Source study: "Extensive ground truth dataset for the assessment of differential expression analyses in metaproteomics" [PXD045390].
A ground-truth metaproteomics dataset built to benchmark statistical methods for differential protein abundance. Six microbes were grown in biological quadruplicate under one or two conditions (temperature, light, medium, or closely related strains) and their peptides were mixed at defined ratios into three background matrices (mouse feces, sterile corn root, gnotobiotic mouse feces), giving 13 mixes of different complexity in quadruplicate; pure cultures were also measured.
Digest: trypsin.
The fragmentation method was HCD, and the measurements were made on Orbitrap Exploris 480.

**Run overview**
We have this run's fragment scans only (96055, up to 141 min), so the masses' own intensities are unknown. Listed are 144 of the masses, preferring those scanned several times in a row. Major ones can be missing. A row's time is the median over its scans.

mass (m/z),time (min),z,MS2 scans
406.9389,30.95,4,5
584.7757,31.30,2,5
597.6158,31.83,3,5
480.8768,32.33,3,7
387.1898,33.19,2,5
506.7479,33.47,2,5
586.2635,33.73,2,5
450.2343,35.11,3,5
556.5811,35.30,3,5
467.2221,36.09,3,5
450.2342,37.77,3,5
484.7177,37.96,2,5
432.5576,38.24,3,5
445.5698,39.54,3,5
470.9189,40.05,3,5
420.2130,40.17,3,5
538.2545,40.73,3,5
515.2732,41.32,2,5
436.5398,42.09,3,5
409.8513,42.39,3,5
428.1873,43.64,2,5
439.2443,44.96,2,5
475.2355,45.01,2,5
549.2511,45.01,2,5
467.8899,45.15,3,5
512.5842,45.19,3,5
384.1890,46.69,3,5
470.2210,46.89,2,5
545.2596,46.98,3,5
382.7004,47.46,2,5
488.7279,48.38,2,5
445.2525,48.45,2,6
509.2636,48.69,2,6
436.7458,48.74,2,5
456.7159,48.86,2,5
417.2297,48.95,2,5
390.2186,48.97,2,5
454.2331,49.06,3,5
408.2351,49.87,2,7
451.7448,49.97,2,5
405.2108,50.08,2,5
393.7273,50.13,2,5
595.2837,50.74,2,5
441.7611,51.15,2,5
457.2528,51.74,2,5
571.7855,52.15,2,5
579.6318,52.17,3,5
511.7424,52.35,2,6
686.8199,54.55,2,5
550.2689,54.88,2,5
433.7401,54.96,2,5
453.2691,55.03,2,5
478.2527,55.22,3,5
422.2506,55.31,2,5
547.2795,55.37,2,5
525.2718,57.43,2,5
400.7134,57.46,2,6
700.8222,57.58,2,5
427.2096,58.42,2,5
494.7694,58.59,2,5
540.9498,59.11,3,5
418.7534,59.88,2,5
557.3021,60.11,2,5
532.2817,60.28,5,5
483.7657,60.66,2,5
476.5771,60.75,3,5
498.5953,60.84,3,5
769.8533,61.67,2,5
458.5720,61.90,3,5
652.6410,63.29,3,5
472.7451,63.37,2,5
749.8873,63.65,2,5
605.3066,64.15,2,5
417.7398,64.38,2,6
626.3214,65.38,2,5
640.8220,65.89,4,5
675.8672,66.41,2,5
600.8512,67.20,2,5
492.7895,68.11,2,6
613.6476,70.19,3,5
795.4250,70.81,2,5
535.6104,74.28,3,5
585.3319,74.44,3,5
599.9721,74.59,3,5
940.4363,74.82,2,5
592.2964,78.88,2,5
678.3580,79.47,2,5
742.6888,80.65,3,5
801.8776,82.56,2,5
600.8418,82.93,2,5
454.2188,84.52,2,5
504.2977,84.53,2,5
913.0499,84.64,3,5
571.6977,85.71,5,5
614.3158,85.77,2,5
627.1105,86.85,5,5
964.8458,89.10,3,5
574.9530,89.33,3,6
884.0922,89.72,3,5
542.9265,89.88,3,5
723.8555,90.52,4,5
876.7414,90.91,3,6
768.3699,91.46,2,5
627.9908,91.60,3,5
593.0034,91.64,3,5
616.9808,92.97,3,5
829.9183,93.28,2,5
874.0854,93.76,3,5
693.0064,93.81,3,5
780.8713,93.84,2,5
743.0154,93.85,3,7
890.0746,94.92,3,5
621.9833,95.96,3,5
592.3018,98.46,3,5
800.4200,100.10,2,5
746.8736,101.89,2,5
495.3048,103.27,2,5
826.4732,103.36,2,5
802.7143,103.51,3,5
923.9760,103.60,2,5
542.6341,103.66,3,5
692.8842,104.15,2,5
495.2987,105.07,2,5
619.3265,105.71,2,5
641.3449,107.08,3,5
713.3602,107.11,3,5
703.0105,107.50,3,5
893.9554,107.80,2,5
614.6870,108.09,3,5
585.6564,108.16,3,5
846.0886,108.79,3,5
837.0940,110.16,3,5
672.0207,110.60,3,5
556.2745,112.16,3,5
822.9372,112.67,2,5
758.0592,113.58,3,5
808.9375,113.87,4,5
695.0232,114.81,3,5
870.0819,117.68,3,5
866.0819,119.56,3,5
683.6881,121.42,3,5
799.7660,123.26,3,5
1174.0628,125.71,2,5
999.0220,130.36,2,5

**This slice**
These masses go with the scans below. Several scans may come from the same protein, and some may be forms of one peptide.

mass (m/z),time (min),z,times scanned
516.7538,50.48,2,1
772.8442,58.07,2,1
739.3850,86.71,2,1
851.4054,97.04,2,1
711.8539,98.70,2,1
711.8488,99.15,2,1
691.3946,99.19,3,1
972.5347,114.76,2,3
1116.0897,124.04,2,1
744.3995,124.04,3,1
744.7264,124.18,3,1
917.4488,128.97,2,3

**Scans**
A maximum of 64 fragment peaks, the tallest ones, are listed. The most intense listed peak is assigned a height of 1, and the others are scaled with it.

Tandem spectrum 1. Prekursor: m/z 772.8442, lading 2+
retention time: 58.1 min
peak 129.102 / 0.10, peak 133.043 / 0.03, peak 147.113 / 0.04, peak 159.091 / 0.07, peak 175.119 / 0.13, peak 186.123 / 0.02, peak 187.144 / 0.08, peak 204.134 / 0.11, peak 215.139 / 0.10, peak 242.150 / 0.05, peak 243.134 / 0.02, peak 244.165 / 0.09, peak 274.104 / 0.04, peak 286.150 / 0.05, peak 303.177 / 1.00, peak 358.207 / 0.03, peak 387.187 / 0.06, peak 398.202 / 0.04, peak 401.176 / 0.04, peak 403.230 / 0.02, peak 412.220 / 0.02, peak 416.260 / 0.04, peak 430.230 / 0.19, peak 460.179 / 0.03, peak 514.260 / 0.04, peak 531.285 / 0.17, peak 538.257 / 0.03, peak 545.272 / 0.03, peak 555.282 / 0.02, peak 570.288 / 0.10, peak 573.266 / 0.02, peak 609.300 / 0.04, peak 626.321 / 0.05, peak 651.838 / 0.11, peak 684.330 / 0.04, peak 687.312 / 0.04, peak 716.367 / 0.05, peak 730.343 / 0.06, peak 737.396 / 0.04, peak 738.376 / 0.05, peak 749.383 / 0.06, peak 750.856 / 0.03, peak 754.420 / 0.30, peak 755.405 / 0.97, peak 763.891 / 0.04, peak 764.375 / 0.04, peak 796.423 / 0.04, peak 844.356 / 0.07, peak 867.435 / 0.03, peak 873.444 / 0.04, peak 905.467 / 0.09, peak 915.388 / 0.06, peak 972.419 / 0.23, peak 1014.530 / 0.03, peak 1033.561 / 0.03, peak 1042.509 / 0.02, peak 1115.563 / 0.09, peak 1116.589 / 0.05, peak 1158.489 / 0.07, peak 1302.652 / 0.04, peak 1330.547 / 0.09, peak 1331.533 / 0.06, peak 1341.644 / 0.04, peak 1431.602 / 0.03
ID: ITGDWGAC[Carbamidomethyl]NPDNPK [near certain]
Source protein: Metallo-beta-lactamase domain-containing protein (RL2471, Q1MGG3, Rhizobium johnstonii)
What each peak is: y9 at 972.419, b2 at 215.139, y1-H2O at 129.102, y5 at 570.288, y12 at 1330.547, y2 at 244.165, a2 at 187.144, y7 at 844.356, immonium W at 159.091, y10 at 1158.489, b4 at 387.187, y1 at 147.113, y6 at 684.330, internal TGD at 274.104, internal TGDW at 460.179, immonium C(cam) at 133.043, y3 at 358.207, a5 at 545.272, y13 at 1431.602, b5 at 573.266
Probably mixed in: IEGPDKGVAFTPEGK, 2+, precursor 772.90. Ions: y2 at 204.134, b2 at 243.134, y4 at 430.230, y7 at 749.383, b8 at 796.423, y9 at 905.467, b10 at 1014.530, y10 at 1033.561

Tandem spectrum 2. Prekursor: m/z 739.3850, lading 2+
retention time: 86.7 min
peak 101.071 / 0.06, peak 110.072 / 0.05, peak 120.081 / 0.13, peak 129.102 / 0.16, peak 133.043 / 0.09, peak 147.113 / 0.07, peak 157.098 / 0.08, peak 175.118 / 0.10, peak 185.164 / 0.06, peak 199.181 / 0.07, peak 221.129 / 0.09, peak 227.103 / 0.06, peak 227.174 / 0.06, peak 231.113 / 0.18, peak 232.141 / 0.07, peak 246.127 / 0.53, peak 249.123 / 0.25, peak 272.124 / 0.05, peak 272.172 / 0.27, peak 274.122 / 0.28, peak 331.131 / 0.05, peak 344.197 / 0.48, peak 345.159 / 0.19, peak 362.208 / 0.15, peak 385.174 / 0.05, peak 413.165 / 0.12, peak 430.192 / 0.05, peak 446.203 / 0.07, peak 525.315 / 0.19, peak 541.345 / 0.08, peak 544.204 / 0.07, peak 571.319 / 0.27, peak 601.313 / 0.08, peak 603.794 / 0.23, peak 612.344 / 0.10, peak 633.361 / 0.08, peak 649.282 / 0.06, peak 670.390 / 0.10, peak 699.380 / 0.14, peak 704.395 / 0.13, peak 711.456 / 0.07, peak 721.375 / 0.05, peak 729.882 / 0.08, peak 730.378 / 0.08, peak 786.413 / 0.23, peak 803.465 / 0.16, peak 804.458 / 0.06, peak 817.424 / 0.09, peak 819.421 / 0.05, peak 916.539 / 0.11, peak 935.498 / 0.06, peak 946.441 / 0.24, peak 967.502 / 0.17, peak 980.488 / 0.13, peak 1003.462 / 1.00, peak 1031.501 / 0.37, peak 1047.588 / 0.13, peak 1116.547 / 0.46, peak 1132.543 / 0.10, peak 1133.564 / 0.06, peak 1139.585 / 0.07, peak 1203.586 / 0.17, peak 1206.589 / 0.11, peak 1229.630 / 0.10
ID: FTILGC[Carbamidomethyl]SSSPGVPR [very likely]
Source protein: Metallo-beta-lactamase domain-containing protein (RL2471, Q1MGG3, Rhizobium johnstonii)
What each peak is: y10 at 1003.462, b3-H2O at 344.197, y11 at 1116.547, y2 at 272.172, b2 at 249.123, y9 at 946.441, y8 at 786.413, y5 at 525.315, b2-H2O at 231.113, internal GV-CO at 129.102, b3 at 362.208, y7 at 699.380, immonium F at 120.081, b12 at 1206.589, y1 at 175.118, y12 at 1229.630, y6 at 612.344, a2 at 221.129, immonium C(cam) at 133.043, precursor-H2O^2 at 730.378, internal GV at 157.098, internal IL-CO at 199.181, internal IL at 227.174, internal SSP at 272.124
Probably mixed in: C[Carbamidomethyl]IATPDM[Oxidation]MPLVGR, 2+, precursor 738.85. Ions: y2 at 232.141, b2 at 274.122, b3 at 345.159, b4 at 446.203, y5 at 541.345, y7 at 819.421, y9 at 1031.501, y10 at 1132.543, y11 at 1203.586

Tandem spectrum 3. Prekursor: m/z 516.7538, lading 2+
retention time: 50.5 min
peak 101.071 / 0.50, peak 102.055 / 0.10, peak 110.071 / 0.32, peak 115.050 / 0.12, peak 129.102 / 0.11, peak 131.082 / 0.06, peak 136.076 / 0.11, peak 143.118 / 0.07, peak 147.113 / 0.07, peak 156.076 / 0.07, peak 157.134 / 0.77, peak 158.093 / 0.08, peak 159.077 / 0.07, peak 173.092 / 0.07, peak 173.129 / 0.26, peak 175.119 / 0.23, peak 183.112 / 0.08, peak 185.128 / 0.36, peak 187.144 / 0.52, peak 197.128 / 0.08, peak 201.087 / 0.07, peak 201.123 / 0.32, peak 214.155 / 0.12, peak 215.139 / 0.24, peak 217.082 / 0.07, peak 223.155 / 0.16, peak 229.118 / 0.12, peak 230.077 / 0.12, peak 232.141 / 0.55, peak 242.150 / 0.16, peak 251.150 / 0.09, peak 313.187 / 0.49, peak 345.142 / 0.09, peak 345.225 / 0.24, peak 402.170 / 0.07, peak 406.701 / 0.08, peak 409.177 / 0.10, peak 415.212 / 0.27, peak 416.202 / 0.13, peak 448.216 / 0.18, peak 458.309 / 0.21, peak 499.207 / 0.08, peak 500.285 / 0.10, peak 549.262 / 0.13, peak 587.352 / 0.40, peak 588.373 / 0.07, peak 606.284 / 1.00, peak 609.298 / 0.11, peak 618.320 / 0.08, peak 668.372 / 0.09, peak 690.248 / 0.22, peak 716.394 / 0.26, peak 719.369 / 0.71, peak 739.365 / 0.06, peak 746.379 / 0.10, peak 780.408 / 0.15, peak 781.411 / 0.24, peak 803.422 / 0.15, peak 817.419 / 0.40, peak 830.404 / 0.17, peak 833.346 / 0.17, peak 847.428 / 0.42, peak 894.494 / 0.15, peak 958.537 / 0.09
ID: GGDSEEIIGR [near certain]
Source protein: Oxidoreductase (RL0277, Q1MMN5, Rhizobium johnstonii)
What each peak is: y2 at 232.141, y5 at 587.352, y6 at 716.394, y3 at 345.225, y1 at 175.119, y4 at 458.309, y7 at 803.422, b3 at 230.077, b2 at 115.050, immonium E at 102.055, y1-NH3 at 158.093
Probably mixed in: AIQLGTTDGR, 2+, precursor 516.28. Ions: b2 at 185.128, b3 at 313.187, y4 at 448.216, y5 at 549.262, y6 at 606.284, y7 at 719.369, y8 at 847.428

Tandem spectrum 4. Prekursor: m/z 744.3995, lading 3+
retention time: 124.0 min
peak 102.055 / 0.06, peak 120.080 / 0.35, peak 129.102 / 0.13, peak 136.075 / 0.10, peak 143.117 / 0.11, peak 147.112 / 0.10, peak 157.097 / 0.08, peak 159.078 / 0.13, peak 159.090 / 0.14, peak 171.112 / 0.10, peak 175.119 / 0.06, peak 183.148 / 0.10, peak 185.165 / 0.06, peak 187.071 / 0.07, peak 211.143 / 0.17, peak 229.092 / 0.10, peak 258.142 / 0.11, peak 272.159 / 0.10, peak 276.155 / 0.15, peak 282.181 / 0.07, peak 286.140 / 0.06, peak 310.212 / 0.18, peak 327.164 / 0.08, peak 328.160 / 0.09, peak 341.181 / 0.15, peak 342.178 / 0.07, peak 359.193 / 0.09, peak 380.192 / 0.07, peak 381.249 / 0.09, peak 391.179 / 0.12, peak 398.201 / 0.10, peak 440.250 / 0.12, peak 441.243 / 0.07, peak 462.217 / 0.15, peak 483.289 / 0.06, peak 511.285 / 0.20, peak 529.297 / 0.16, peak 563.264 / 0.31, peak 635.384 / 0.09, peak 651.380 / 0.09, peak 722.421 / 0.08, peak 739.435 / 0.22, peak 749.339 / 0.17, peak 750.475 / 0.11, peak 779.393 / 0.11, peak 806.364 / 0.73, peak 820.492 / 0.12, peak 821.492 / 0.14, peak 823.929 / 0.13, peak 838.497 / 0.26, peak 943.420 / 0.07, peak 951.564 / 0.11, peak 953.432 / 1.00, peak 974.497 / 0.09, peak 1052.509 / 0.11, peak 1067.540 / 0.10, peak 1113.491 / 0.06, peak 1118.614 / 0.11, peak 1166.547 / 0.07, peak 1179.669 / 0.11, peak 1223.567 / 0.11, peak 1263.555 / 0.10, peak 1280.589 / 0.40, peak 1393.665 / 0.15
ID: TGLSVAPIVIGGNVFGWTADEK [near certain]
Source protein: Oxidoreductase (RL0277, Q1MMN5, Rhizobium johnstonii)
What each peak is: y8 at 953.432, y7 at 806.364, y12 at 1280.589, immonium F at 120.080, y5 at 563.264, b9 at 838.497, b8 at 739.435, b6-H2O at 511.285, internal PIV at 310.212, y6 at 749.339, internal PI at 211.143, b6 at 529.297, y4 at 462.217, y13 at 1393.665, y2 at 276.155, b4-H2O at 341.181, immonium W at 159.090, y1-H2O at 129.102, b2 at 159.078, b5-H2O at 440.250, b9-H2O at 820.492, y3 at 391.179, b13 at 1179.669, y9 at 1052.509, internal GL-CO at 143.117, y2-H2O at 258.142, y11 at 1223.567, y1 at 147.112, b3 at 272.159, internal GGN at 229.092, internal GL at 171.112, internal PI-CO at 183.148, y12-NH3 at 1263.555, b4 at 359.193, internal VAPI at 381.249, internal GGNV at 328.160, internal IGGN at 342.178, internal API at 282.181, y10 at 1166.547, internal AD at 187.071, immonium E at 102.055

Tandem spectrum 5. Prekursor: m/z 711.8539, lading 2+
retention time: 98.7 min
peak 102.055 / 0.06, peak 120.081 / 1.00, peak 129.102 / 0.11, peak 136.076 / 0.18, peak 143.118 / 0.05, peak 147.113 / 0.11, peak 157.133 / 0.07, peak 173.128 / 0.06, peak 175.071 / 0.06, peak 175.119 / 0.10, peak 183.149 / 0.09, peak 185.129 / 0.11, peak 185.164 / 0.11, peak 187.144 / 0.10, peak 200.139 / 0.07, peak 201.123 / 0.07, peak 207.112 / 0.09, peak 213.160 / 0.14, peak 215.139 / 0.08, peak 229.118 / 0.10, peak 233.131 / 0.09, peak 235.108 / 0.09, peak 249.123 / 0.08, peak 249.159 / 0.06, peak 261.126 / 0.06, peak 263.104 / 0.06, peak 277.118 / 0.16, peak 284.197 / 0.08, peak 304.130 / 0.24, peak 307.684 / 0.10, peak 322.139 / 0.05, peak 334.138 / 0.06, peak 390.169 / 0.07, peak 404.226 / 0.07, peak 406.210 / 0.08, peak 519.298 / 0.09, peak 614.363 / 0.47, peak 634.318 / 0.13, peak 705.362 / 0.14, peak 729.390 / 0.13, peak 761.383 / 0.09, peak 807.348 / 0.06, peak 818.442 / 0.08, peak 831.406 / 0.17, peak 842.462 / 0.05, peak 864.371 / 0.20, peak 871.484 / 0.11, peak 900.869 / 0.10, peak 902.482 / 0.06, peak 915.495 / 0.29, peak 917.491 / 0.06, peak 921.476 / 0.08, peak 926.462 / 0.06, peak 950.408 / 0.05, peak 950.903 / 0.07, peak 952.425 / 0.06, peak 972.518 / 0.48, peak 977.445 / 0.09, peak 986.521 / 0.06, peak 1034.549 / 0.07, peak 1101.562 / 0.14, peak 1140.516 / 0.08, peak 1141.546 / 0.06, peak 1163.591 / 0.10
ID: SSFEGPLADLC[Carbamidomethyl]VK [near certain]
Source protein: Oxidoreductase (RL0277, Q1MMN5, Rhizobium johnstonii)
What each peak is: immonium F at 120.081, y9 at 972.518, y8 at 915.495, b3-H2O at 304.130, y6 at 705.362, y10 at 1101.562, y5 at 634.318, y1 at 147.113, y1-H2O at 129.102, y4 at 519.298, y3 at 406.210, y7 at 818.442, b2 at 175.071, internal FEG at 334.138, immonium E at 102.055, b3 at 322.139

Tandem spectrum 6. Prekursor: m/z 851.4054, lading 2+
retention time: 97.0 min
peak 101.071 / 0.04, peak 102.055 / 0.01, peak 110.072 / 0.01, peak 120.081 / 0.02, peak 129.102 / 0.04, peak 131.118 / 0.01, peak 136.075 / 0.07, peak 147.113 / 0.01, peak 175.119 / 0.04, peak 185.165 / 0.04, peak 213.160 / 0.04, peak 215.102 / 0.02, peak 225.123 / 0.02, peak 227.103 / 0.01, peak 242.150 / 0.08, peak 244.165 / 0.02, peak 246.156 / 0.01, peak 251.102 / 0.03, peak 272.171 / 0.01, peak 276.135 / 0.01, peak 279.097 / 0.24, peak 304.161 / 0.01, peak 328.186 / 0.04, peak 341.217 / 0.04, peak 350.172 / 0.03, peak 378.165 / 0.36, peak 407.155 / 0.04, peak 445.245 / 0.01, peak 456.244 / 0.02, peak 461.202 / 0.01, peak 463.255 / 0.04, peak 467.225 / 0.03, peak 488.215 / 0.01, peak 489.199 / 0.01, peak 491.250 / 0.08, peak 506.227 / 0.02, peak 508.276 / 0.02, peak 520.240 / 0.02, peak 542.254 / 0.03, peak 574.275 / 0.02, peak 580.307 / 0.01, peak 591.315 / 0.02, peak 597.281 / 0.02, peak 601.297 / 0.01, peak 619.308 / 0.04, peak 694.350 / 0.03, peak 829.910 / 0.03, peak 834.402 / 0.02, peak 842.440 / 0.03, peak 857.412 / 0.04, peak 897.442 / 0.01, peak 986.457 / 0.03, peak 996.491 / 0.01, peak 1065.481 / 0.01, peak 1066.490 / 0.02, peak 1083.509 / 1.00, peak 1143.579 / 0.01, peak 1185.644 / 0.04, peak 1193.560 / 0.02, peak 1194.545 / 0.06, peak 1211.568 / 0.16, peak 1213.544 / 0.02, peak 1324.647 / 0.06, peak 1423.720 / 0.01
ID: YDVLQPEYNLYER [near certain]
Source protein: Oxidoreductase (RL0277, Q1MMN5, Rhizobium johnstonii)
What each peak is: y8 at 1083.509, b3 at 378.165, b2 at 279.097, y9 at 1211.568, internal LQ at 242.150, b4 at 491.250, immonium Y at 136.075, y10 at 1324.647, y9-NH3 at 1194.545, immonium Q at 101.071, b5 at 619.308, internal VL at 213.160, y6 at 857.412, y1 at 175.119, a4 at 463.255, internal VL-CO at 185.165, internal EYN at 407.155, internal VLQ at 341.217, internal DVL at 328.186, a3 at 350.172, a2 at 251.102, y3 at 467.225, y5 at 694.350, y8^2 at 542.254, y7 at 986.457, y8-NH3 at 1066.490, internal EYNL at 520.240, y9-H2O^2 at 597.281, a5 at 591.315, internal DVLQ at 456.244, y9-H2O at 1193.560, internal DV at 215.102, y4 at 580.307, y2 at 304.161, b5-H2O at 601.297, internal PE at 227.103, immonium E at 102.055, y11 at 1423.720

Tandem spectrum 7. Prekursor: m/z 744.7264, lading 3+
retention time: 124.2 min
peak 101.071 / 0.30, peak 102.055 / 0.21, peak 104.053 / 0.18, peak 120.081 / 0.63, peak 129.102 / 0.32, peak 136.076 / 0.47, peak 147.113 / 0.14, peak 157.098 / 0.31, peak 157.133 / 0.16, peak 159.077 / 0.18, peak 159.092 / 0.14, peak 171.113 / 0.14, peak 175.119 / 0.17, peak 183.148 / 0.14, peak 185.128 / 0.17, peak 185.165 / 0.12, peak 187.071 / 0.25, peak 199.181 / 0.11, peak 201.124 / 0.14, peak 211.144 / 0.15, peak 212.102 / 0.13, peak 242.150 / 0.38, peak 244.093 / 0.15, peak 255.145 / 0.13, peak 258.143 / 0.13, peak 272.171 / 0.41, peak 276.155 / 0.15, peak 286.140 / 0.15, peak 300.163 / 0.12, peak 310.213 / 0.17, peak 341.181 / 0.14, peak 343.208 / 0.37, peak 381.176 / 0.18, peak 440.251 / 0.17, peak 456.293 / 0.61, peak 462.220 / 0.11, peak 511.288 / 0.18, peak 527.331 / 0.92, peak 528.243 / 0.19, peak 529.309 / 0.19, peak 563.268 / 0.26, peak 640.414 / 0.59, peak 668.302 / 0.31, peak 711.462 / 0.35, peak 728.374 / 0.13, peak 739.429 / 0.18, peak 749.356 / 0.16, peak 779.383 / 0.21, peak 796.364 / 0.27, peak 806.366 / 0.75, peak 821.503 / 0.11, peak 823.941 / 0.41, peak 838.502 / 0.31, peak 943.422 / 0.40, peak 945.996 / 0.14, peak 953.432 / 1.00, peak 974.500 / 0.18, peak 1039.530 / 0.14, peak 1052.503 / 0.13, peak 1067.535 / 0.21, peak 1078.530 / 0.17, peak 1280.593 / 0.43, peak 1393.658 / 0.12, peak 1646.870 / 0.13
ID: TGLSVAPIVIGGNVFGWTADEK via the M+1 peak [near certain]
Source protein: Oxidoreductase (RL0277, Q1MMN5, Rhizobium johnstonii)
What each peak is: y8 at 953.432, y7 at 806.366, immonium F at 120.081, y12 at 1280.593, y1-H2O at 129.102, b9 at 838.502, y5 at 563.268, immonium E at 102.055, b2 at 159.077, b8 at 739.429, b6-H2O at 511.288, internal PIV at 310.213, b5-H2O at 440.251, y2 at 276.155, b4-H2O at 341.181, immonium W at 159.092, y1 at 147.113, y2-H2O at 258.143, y9 at 1052.503, y4 at 462.220

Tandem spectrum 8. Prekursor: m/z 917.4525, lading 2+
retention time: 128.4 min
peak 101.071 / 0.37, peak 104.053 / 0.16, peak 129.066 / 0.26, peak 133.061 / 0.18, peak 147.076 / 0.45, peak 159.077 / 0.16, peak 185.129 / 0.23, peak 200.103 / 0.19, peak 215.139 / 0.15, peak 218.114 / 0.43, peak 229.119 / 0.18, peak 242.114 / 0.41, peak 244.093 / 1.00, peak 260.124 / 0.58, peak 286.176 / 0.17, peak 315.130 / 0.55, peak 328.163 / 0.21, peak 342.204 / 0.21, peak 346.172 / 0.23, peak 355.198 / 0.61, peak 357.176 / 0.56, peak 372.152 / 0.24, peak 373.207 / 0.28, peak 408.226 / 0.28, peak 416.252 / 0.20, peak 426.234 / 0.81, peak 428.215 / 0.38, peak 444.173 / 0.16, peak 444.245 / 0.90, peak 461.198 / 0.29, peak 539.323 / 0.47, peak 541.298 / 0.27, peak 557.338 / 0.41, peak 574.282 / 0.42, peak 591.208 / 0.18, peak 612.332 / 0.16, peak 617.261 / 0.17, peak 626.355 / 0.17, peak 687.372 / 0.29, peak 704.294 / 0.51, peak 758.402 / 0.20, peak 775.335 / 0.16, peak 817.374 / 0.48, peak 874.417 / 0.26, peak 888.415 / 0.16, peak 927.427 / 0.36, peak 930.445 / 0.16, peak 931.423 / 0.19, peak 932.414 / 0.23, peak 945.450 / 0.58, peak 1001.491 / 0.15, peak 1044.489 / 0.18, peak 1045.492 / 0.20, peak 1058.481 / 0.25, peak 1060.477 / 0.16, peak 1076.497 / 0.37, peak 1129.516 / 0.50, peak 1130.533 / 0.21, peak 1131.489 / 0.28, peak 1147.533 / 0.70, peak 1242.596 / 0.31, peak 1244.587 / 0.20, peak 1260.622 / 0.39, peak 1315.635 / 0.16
ID: SATLALSDDAMALLDQAGA [near certain]
Source protein: Oxidoreductase (RL0277, Q1MMN5, Rhizobium johnstonii)
What each peak is: internal DQ at 244.093, b5 at 444.245, b5-H2O at 426.234, b12 at 1147.533, b4-H2O at 355.198, b3 at 260.124, b10 at 945.450, internal LDQ at 357.176, internal DQA at 315.130, b12-H2O at 1129.516, b6-H2O at 539.323, y2 at 147.076, y3 at 218.114, y6 at 574.282, b6 at 557.338, b3-H2O at 242.114, b13 at 1260.622, internal LDQA at 428.215, b11 at 1076.497, immonium Q at 101.071, b13-H2O at 1242.596, y7 at 687.372, y5 at 461.198, b4 at 373.207, b9 at 874.417, y2-H2O at 129.066, b11-H2O at 1058.481, internal DQAG at 372.152, internal LA at 185.129, y4 at 346.172, internal LLD at 342.204, y4-H2O at 328.163, a5 at 416.252, y8 at 758.402, y3-H2O at 200.103, internal LD at 229.119, b7-H2O at 626.355, internal ATL at 286.176, immonium M at 104.053, y5-NH3 at 444.173, b2 at 159.077, internal TL at 215.139

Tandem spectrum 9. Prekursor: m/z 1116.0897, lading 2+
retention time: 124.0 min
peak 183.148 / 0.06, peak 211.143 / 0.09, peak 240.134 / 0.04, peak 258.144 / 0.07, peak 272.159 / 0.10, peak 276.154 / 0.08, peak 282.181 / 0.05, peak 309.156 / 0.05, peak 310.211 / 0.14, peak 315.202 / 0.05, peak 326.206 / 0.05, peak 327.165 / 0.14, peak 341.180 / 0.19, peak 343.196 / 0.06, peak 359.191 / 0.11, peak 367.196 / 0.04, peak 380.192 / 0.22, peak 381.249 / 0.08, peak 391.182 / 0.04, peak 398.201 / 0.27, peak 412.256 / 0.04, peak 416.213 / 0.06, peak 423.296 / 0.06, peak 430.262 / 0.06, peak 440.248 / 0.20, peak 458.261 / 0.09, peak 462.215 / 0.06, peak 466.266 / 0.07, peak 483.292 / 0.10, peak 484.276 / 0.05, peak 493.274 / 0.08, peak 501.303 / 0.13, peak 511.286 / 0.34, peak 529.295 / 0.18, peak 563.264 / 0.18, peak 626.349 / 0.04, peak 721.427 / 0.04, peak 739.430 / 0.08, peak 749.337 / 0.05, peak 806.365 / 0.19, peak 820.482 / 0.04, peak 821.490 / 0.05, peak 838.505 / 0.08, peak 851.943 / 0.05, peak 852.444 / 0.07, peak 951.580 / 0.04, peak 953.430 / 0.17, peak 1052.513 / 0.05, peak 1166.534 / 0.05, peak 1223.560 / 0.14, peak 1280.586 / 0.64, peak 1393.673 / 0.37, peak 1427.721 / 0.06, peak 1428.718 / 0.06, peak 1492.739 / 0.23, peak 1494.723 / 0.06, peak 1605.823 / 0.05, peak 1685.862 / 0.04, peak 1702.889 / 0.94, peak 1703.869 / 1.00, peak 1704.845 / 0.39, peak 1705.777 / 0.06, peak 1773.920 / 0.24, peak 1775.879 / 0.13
Same neutral mass as scan 4, in a different charge state and at about the same time. Shared peaks include that scan's y6, y7, y8, y9, y10, y11, y12 and y13.
ID: TGLSVAPIVIGGNVFGWTADEK [near certain]
Source protein: Oxidoreductase (RL0277, Q1MMN5, Rhizobium johnstonii)
What each peak is: y16 at 1702.889, y12 at 1280.586, y13 at 1393.673, b6-H2O at 511.286, y17 at 1773.920, y14 at 1492.739, b5-H2O at 440.248, b4-H2O at 341.180, y7 at 806.365, b6 at 529.295, y5 at 563.264, y8 at 953.430, internal PIV at 310.211, y11 at 1223.560, a6 at 501.303, b4 at 359.191, b3 at 272.159, b5 at 458.261, internal PI at 211.143, b9 at 838.505, internal VAPI at 381.249, y2 at 276.154, b8 at 739.430, y2-H2O at 258.144, y16^2 iso1 at 852.444, internal PI-CO at 183.148, a5 at 430.262, internal PIVI at 423.296, y4 at 462.215, y10 at 1166.534, internal API at 282.181, y6 at 749.337, y15 at 1605.823, y9 at 1052.513, y16^2 at 851.943, b9-H2O iso1 at 821.490, y3 at 391.182, b9-H2O at 820.482, b7 at 626.349, b10 at 951.580, b8-H2O at 721.427, y16-NH3 at 1685.862

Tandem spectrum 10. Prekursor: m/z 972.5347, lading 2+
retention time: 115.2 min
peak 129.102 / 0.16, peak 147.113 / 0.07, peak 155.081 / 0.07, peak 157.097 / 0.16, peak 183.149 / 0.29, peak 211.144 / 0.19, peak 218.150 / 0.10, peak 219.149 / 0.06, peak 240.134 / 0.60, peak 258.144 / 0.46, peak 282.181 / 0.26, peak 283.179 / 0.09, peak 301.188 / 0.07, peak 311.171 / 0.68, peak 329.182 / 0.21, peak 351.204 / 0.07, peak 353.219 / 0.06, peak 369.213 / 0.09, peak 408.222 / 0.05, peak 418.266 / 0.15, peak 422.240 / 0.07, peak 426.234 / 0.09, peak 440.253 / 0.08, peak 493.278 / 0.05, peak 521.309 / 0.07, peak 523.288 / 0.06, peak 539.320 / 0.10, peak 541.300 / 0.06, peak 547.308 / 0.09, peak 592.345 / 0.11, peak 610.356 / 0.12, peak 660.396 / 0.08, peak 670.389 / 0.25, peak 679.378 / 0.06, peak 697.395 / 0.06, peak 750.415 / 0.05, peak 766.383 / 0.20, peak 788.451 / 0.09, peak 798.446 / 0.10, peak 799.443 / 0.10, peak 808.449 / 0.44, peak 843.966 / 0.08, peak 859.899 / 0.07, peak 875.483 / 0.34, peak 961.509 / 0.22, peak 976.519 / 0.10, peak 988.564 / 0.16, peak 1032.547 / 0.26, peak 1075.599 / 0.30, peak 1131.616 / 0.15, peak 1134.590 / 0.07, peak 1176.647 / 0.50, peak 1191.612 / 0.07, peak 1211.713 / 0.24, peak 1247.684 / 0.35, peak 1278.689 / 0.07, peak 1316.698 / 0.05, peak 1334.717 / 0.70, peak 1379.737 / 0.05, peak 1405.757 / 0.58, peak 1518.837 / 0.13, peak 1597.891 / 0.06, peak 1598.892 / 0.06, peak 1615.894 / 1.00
ID: GVTAPIASATSLSQLESLAK [near certain]
Source protein: Oxidoreductase (RL0277, Q1MMN5, Rhizobium johnstonii)
What each peak is: y16 at 1615.894, y13 at 1334.717, b4-H2O at 311.171, b3-H2O at 240.134, y14 at 1405.757, y11 at 1176.647, b3 at 258.144, y16^2 at 808.449, y12 at 1247.684, y8 at 875.483, y10 at 1075.599, internal PI-CO at 183.149, internal API at 282.181, b4 at 329.182, internal PI at 211.144, a2 at 129.102, b2 at 157.097, y9 at 988.564, y4 at 418.266, y15 at 1518.837, b7 at 610.356, b7-H2O at 592.345, y2 at 218.150, y16-H2O^2 at 799.443, b6 at 539.320, y7 at 788.451, b5 at 426.234, internal VTAP at 369.213, y5 at 547.308, y6 at 660.396, internal PIASA at 440.253, y17^2 at 843.966, y1 at 147.113, b6-H2O at 521.309, a4 at 301.188, internal PIASAT at 541.300, y16-H2O iso1 at 1598.892, internal APIA at 353.219, y16-H2O at 1597.891, b8-H2O at 679.378, b9-H2O at 750.415, b5-H2O at 408.222, y13-H2O at 1316.698

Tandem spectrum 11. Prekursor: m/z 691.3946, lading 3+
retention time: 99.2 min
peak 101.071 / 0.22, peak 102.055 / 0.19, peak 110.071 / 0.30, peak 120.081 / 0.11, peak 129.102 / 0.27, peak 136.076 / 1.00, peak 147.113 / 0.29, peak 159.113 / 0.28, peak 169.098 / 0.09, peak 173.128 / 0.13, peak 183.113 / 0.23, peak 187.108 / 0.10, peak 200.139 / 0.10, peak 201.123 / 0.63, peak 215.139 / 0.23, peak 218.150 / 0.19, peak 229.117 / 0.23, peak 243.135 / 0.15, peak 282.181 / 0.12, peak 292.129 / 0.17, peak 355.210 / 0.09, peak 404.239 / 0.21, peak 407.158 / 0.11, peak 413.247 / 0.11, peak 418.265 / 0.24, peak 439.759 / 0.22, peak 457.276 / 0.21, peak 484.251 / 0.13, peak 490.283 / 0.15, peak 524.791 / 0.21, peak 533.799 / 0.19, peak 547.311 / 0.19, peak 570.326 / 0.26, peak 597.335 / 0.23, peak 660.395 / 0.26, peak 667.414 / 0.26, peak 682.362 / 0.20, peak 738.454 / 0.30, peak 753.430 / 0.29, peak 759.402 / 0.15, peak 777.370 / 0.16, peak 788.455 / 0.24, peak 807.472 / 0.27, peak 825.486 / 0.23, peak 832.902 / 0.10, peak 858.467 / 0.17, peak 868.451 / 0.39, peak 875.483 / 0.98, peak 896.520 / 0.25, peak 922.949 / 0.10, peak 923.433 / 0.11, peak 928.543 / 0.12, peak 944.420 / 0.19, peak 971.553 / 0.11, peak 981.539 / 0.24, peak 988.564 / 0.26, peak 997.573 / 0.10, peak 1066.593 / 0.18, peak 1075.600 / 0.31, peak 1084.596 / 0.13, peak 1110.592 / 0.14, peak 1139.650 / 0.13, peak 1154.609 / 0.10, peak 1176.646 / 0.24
Relative to scan 10, the neutral mass is about 128.11 Da heavier. The peaks in common include scan 10's y4, y5, y6, y7, y8, y9, y10 and y11. Moved by the same mass: scan 10's b6 to 667.414 (b7 here), b7 to 738.454 (b8 here).
ID: KGVTAPIASATSLSQLESLAK [near certain]
Source protein: Oxidoreductase (RL0277, Q1MMN5, Rhizobium johnstonii)
What each peak is: y8 at 875.483, y2-NH3 at 201.123, y10 at 1075.600, b8 at 738.454, y1 at 147.113, b9-H2O at 807.472, y1-H2O at 129.102, y9 at 988.564, b7 at 667.414, y6 at 660.395, b10 at 896.520, y4 at 418.265, y11 at 1176.646, y7 at 788.455, b9 at 825.486, internal LE-CO at 215.139, immonium Q at 101.071, b10-H2O^2 at 439.759, b5 at 457.276, b9-H2O^2 at 404.239, y2 at 218.150, b12-H2O^2 at 533.799, y5 at 547.311, immonium E at 102.055, b12-H2O at 1066.593, y8-NH3 at 858.467, b11-H2O^2 at 490.283, internal LE at 243.135, b12 at 1084.596, internal API at 282.181, y9-NH3 at 971.553, b9^2 at 413.247, y2-H2O at 200.139, b11 at 997.573, b2-NH3 at 169.098
Probably mixed in: EVYQDAEQELDGVIEHAK, 3+, precursor 691.66. Ions: b2 at 229.117, y3 at 355.210, y4 at 484.251, y5 at 597.335, y7 at 753.430, y8 at 868.451, y9 at 981.539

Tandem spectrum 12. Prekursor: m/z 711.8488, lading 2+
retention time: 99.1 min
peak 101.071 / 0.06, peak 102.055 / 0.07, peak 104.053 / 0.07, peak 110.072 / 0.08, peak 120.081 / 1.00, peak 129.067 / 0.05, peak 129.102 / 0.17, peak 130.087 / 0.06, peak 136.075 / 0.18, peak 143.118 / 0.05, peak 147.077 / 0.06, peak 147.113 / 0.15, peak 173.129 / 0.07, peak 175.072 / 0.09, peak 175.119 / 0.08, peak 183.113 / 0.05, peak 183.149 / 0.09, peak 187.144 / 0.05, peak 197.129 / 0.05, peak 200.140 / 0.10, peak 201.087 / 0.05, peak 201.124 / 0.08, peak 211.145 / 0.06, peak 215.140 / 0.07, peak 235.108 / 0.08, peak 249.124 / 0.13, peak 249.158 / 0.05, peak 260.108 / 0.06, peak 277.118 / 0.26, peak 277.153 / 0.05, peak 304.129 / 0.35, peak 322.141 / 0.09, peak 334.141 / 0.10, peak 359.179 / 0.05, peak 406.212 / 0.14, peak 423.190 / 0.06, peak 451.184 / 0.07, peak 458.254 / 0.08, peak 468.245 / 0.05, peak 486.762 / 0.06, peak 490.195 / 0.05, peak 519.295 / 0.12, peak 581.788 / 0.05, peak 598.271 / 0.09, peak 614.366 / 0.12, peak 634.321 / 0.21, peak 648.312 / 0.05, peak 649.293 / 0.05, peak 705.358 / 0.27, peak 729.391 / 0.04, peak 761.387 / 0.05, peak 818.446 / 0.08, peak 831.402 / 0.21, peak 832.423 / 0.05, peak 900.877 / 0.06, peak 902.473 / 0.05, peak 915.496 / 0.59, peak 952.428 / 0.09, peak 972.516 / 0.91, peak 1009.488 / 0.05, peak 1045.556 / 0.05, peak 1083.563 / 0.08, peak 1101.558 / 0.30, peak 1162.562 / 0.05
The same precursor as scan 5 and at about the same time. Shared peaks include that scan's y3, y4, y5, y6, y7, y8, y9 and y10.
ID: SSFEGPLADLC[Carbamidomethyl]VK [near certain]
Source protein: Oxidoreductase (RL0277, Q1MMN5, Rhizobium johnstonii)
What each peak is: immonium F at 120.081, y9 at 972.516, y8 at 915.496, b3-H2O at 304.129, y10 at 1101.558, y6 at 705.358, internal FE at 277.118, y5 at 634.321, y1-H2O at 129.102, y1 at 147.113, y3 at 406.212, internal FE-CO at 249.124, y4 at 519.295, internal FEG at 334.141, internal PL-CO at 183.149, b2 at 175.072, b3 at 322.141, y8^2 at 458.254, internal SF at 235.108, y10-H2O at 1083.563, y7 at 818.446, b4 at 451.184, immonium E at 102.055, a2 at 147.077, internal C[Carbamidomethyl]V at 260.108, y1-NH3 at 130.087, a4 at 423.190, y9^2 at 486.762, internal PL at 211.145, b5-H2O at 490.195

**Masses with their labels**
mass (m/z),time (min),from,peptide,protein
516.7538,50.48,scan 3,GGDSEEIIGR,Oxidoreductase (Q1MMN5)
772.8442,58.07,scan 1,ITGDWGAC[Carbamidomethyl]NPDNPK,Metallo-beta-lactamase domain-containing protein (Q1MGG3)
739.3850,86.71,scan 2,FTILGC[Carbamidomethyl]SSSPGVPR,Metallo-beta-lactamase domain-containing protein (Q1MGG3)
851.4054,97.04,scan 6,YDVLQPEYNLYER,Oxidoreductase (Q1MMN5)
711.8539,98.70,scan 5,SSFEGPLADLC[Carbamidomethyl]VK,Oxidoreductase (Q1MMN5)
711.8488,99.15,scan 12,SSFEGPLADLC[Carbamidomethyl]VK,Oxidoreductase (Q1MMN5)
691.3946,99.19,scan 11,KGVTAPIASATSLSQLESLAK,Oxidoreductase (Q1MMN5)
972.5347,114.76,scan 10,GVTAPIASATSLSQLESLAK,Oxidoreductase (Q1MMN5)
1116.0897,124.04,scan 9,TGLSVAPIVIGGNVFGWTADEK,Oxidoreductase (Q1MMN5)
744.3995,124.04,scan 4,TGLSVAPIVIGGNVFGWTADEK,Oxidoreductase (Q1MMN5)
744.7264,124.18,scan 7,TGLSVAPIVIGGNVFGWTADEK via the M+1 peak,Oxidoreductase (Q1MMN5)
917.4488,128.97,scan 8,SATLALSDDAMALLDQAGA,Oxidoreductase (Q1MMN5)

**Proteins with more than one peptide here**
- Scans 1 and 2: 2 peptides of Metallo-beta-lactamase domain-containing protein (RL2471, Q1MGG3, Rhizobium johnstonii). These scans cover residues 7-34 of its 272 residues.
- Scans 3, 4, 5, 6, 7, 8, 9, 10, 11 and 12: 7 peptides of Oxidoreductase (RL0277, Q1MMN5, Rhizobium johnstonii). These scans cover residues 30-51, 83-92, 199-224 and 297-336 of its 336 residues.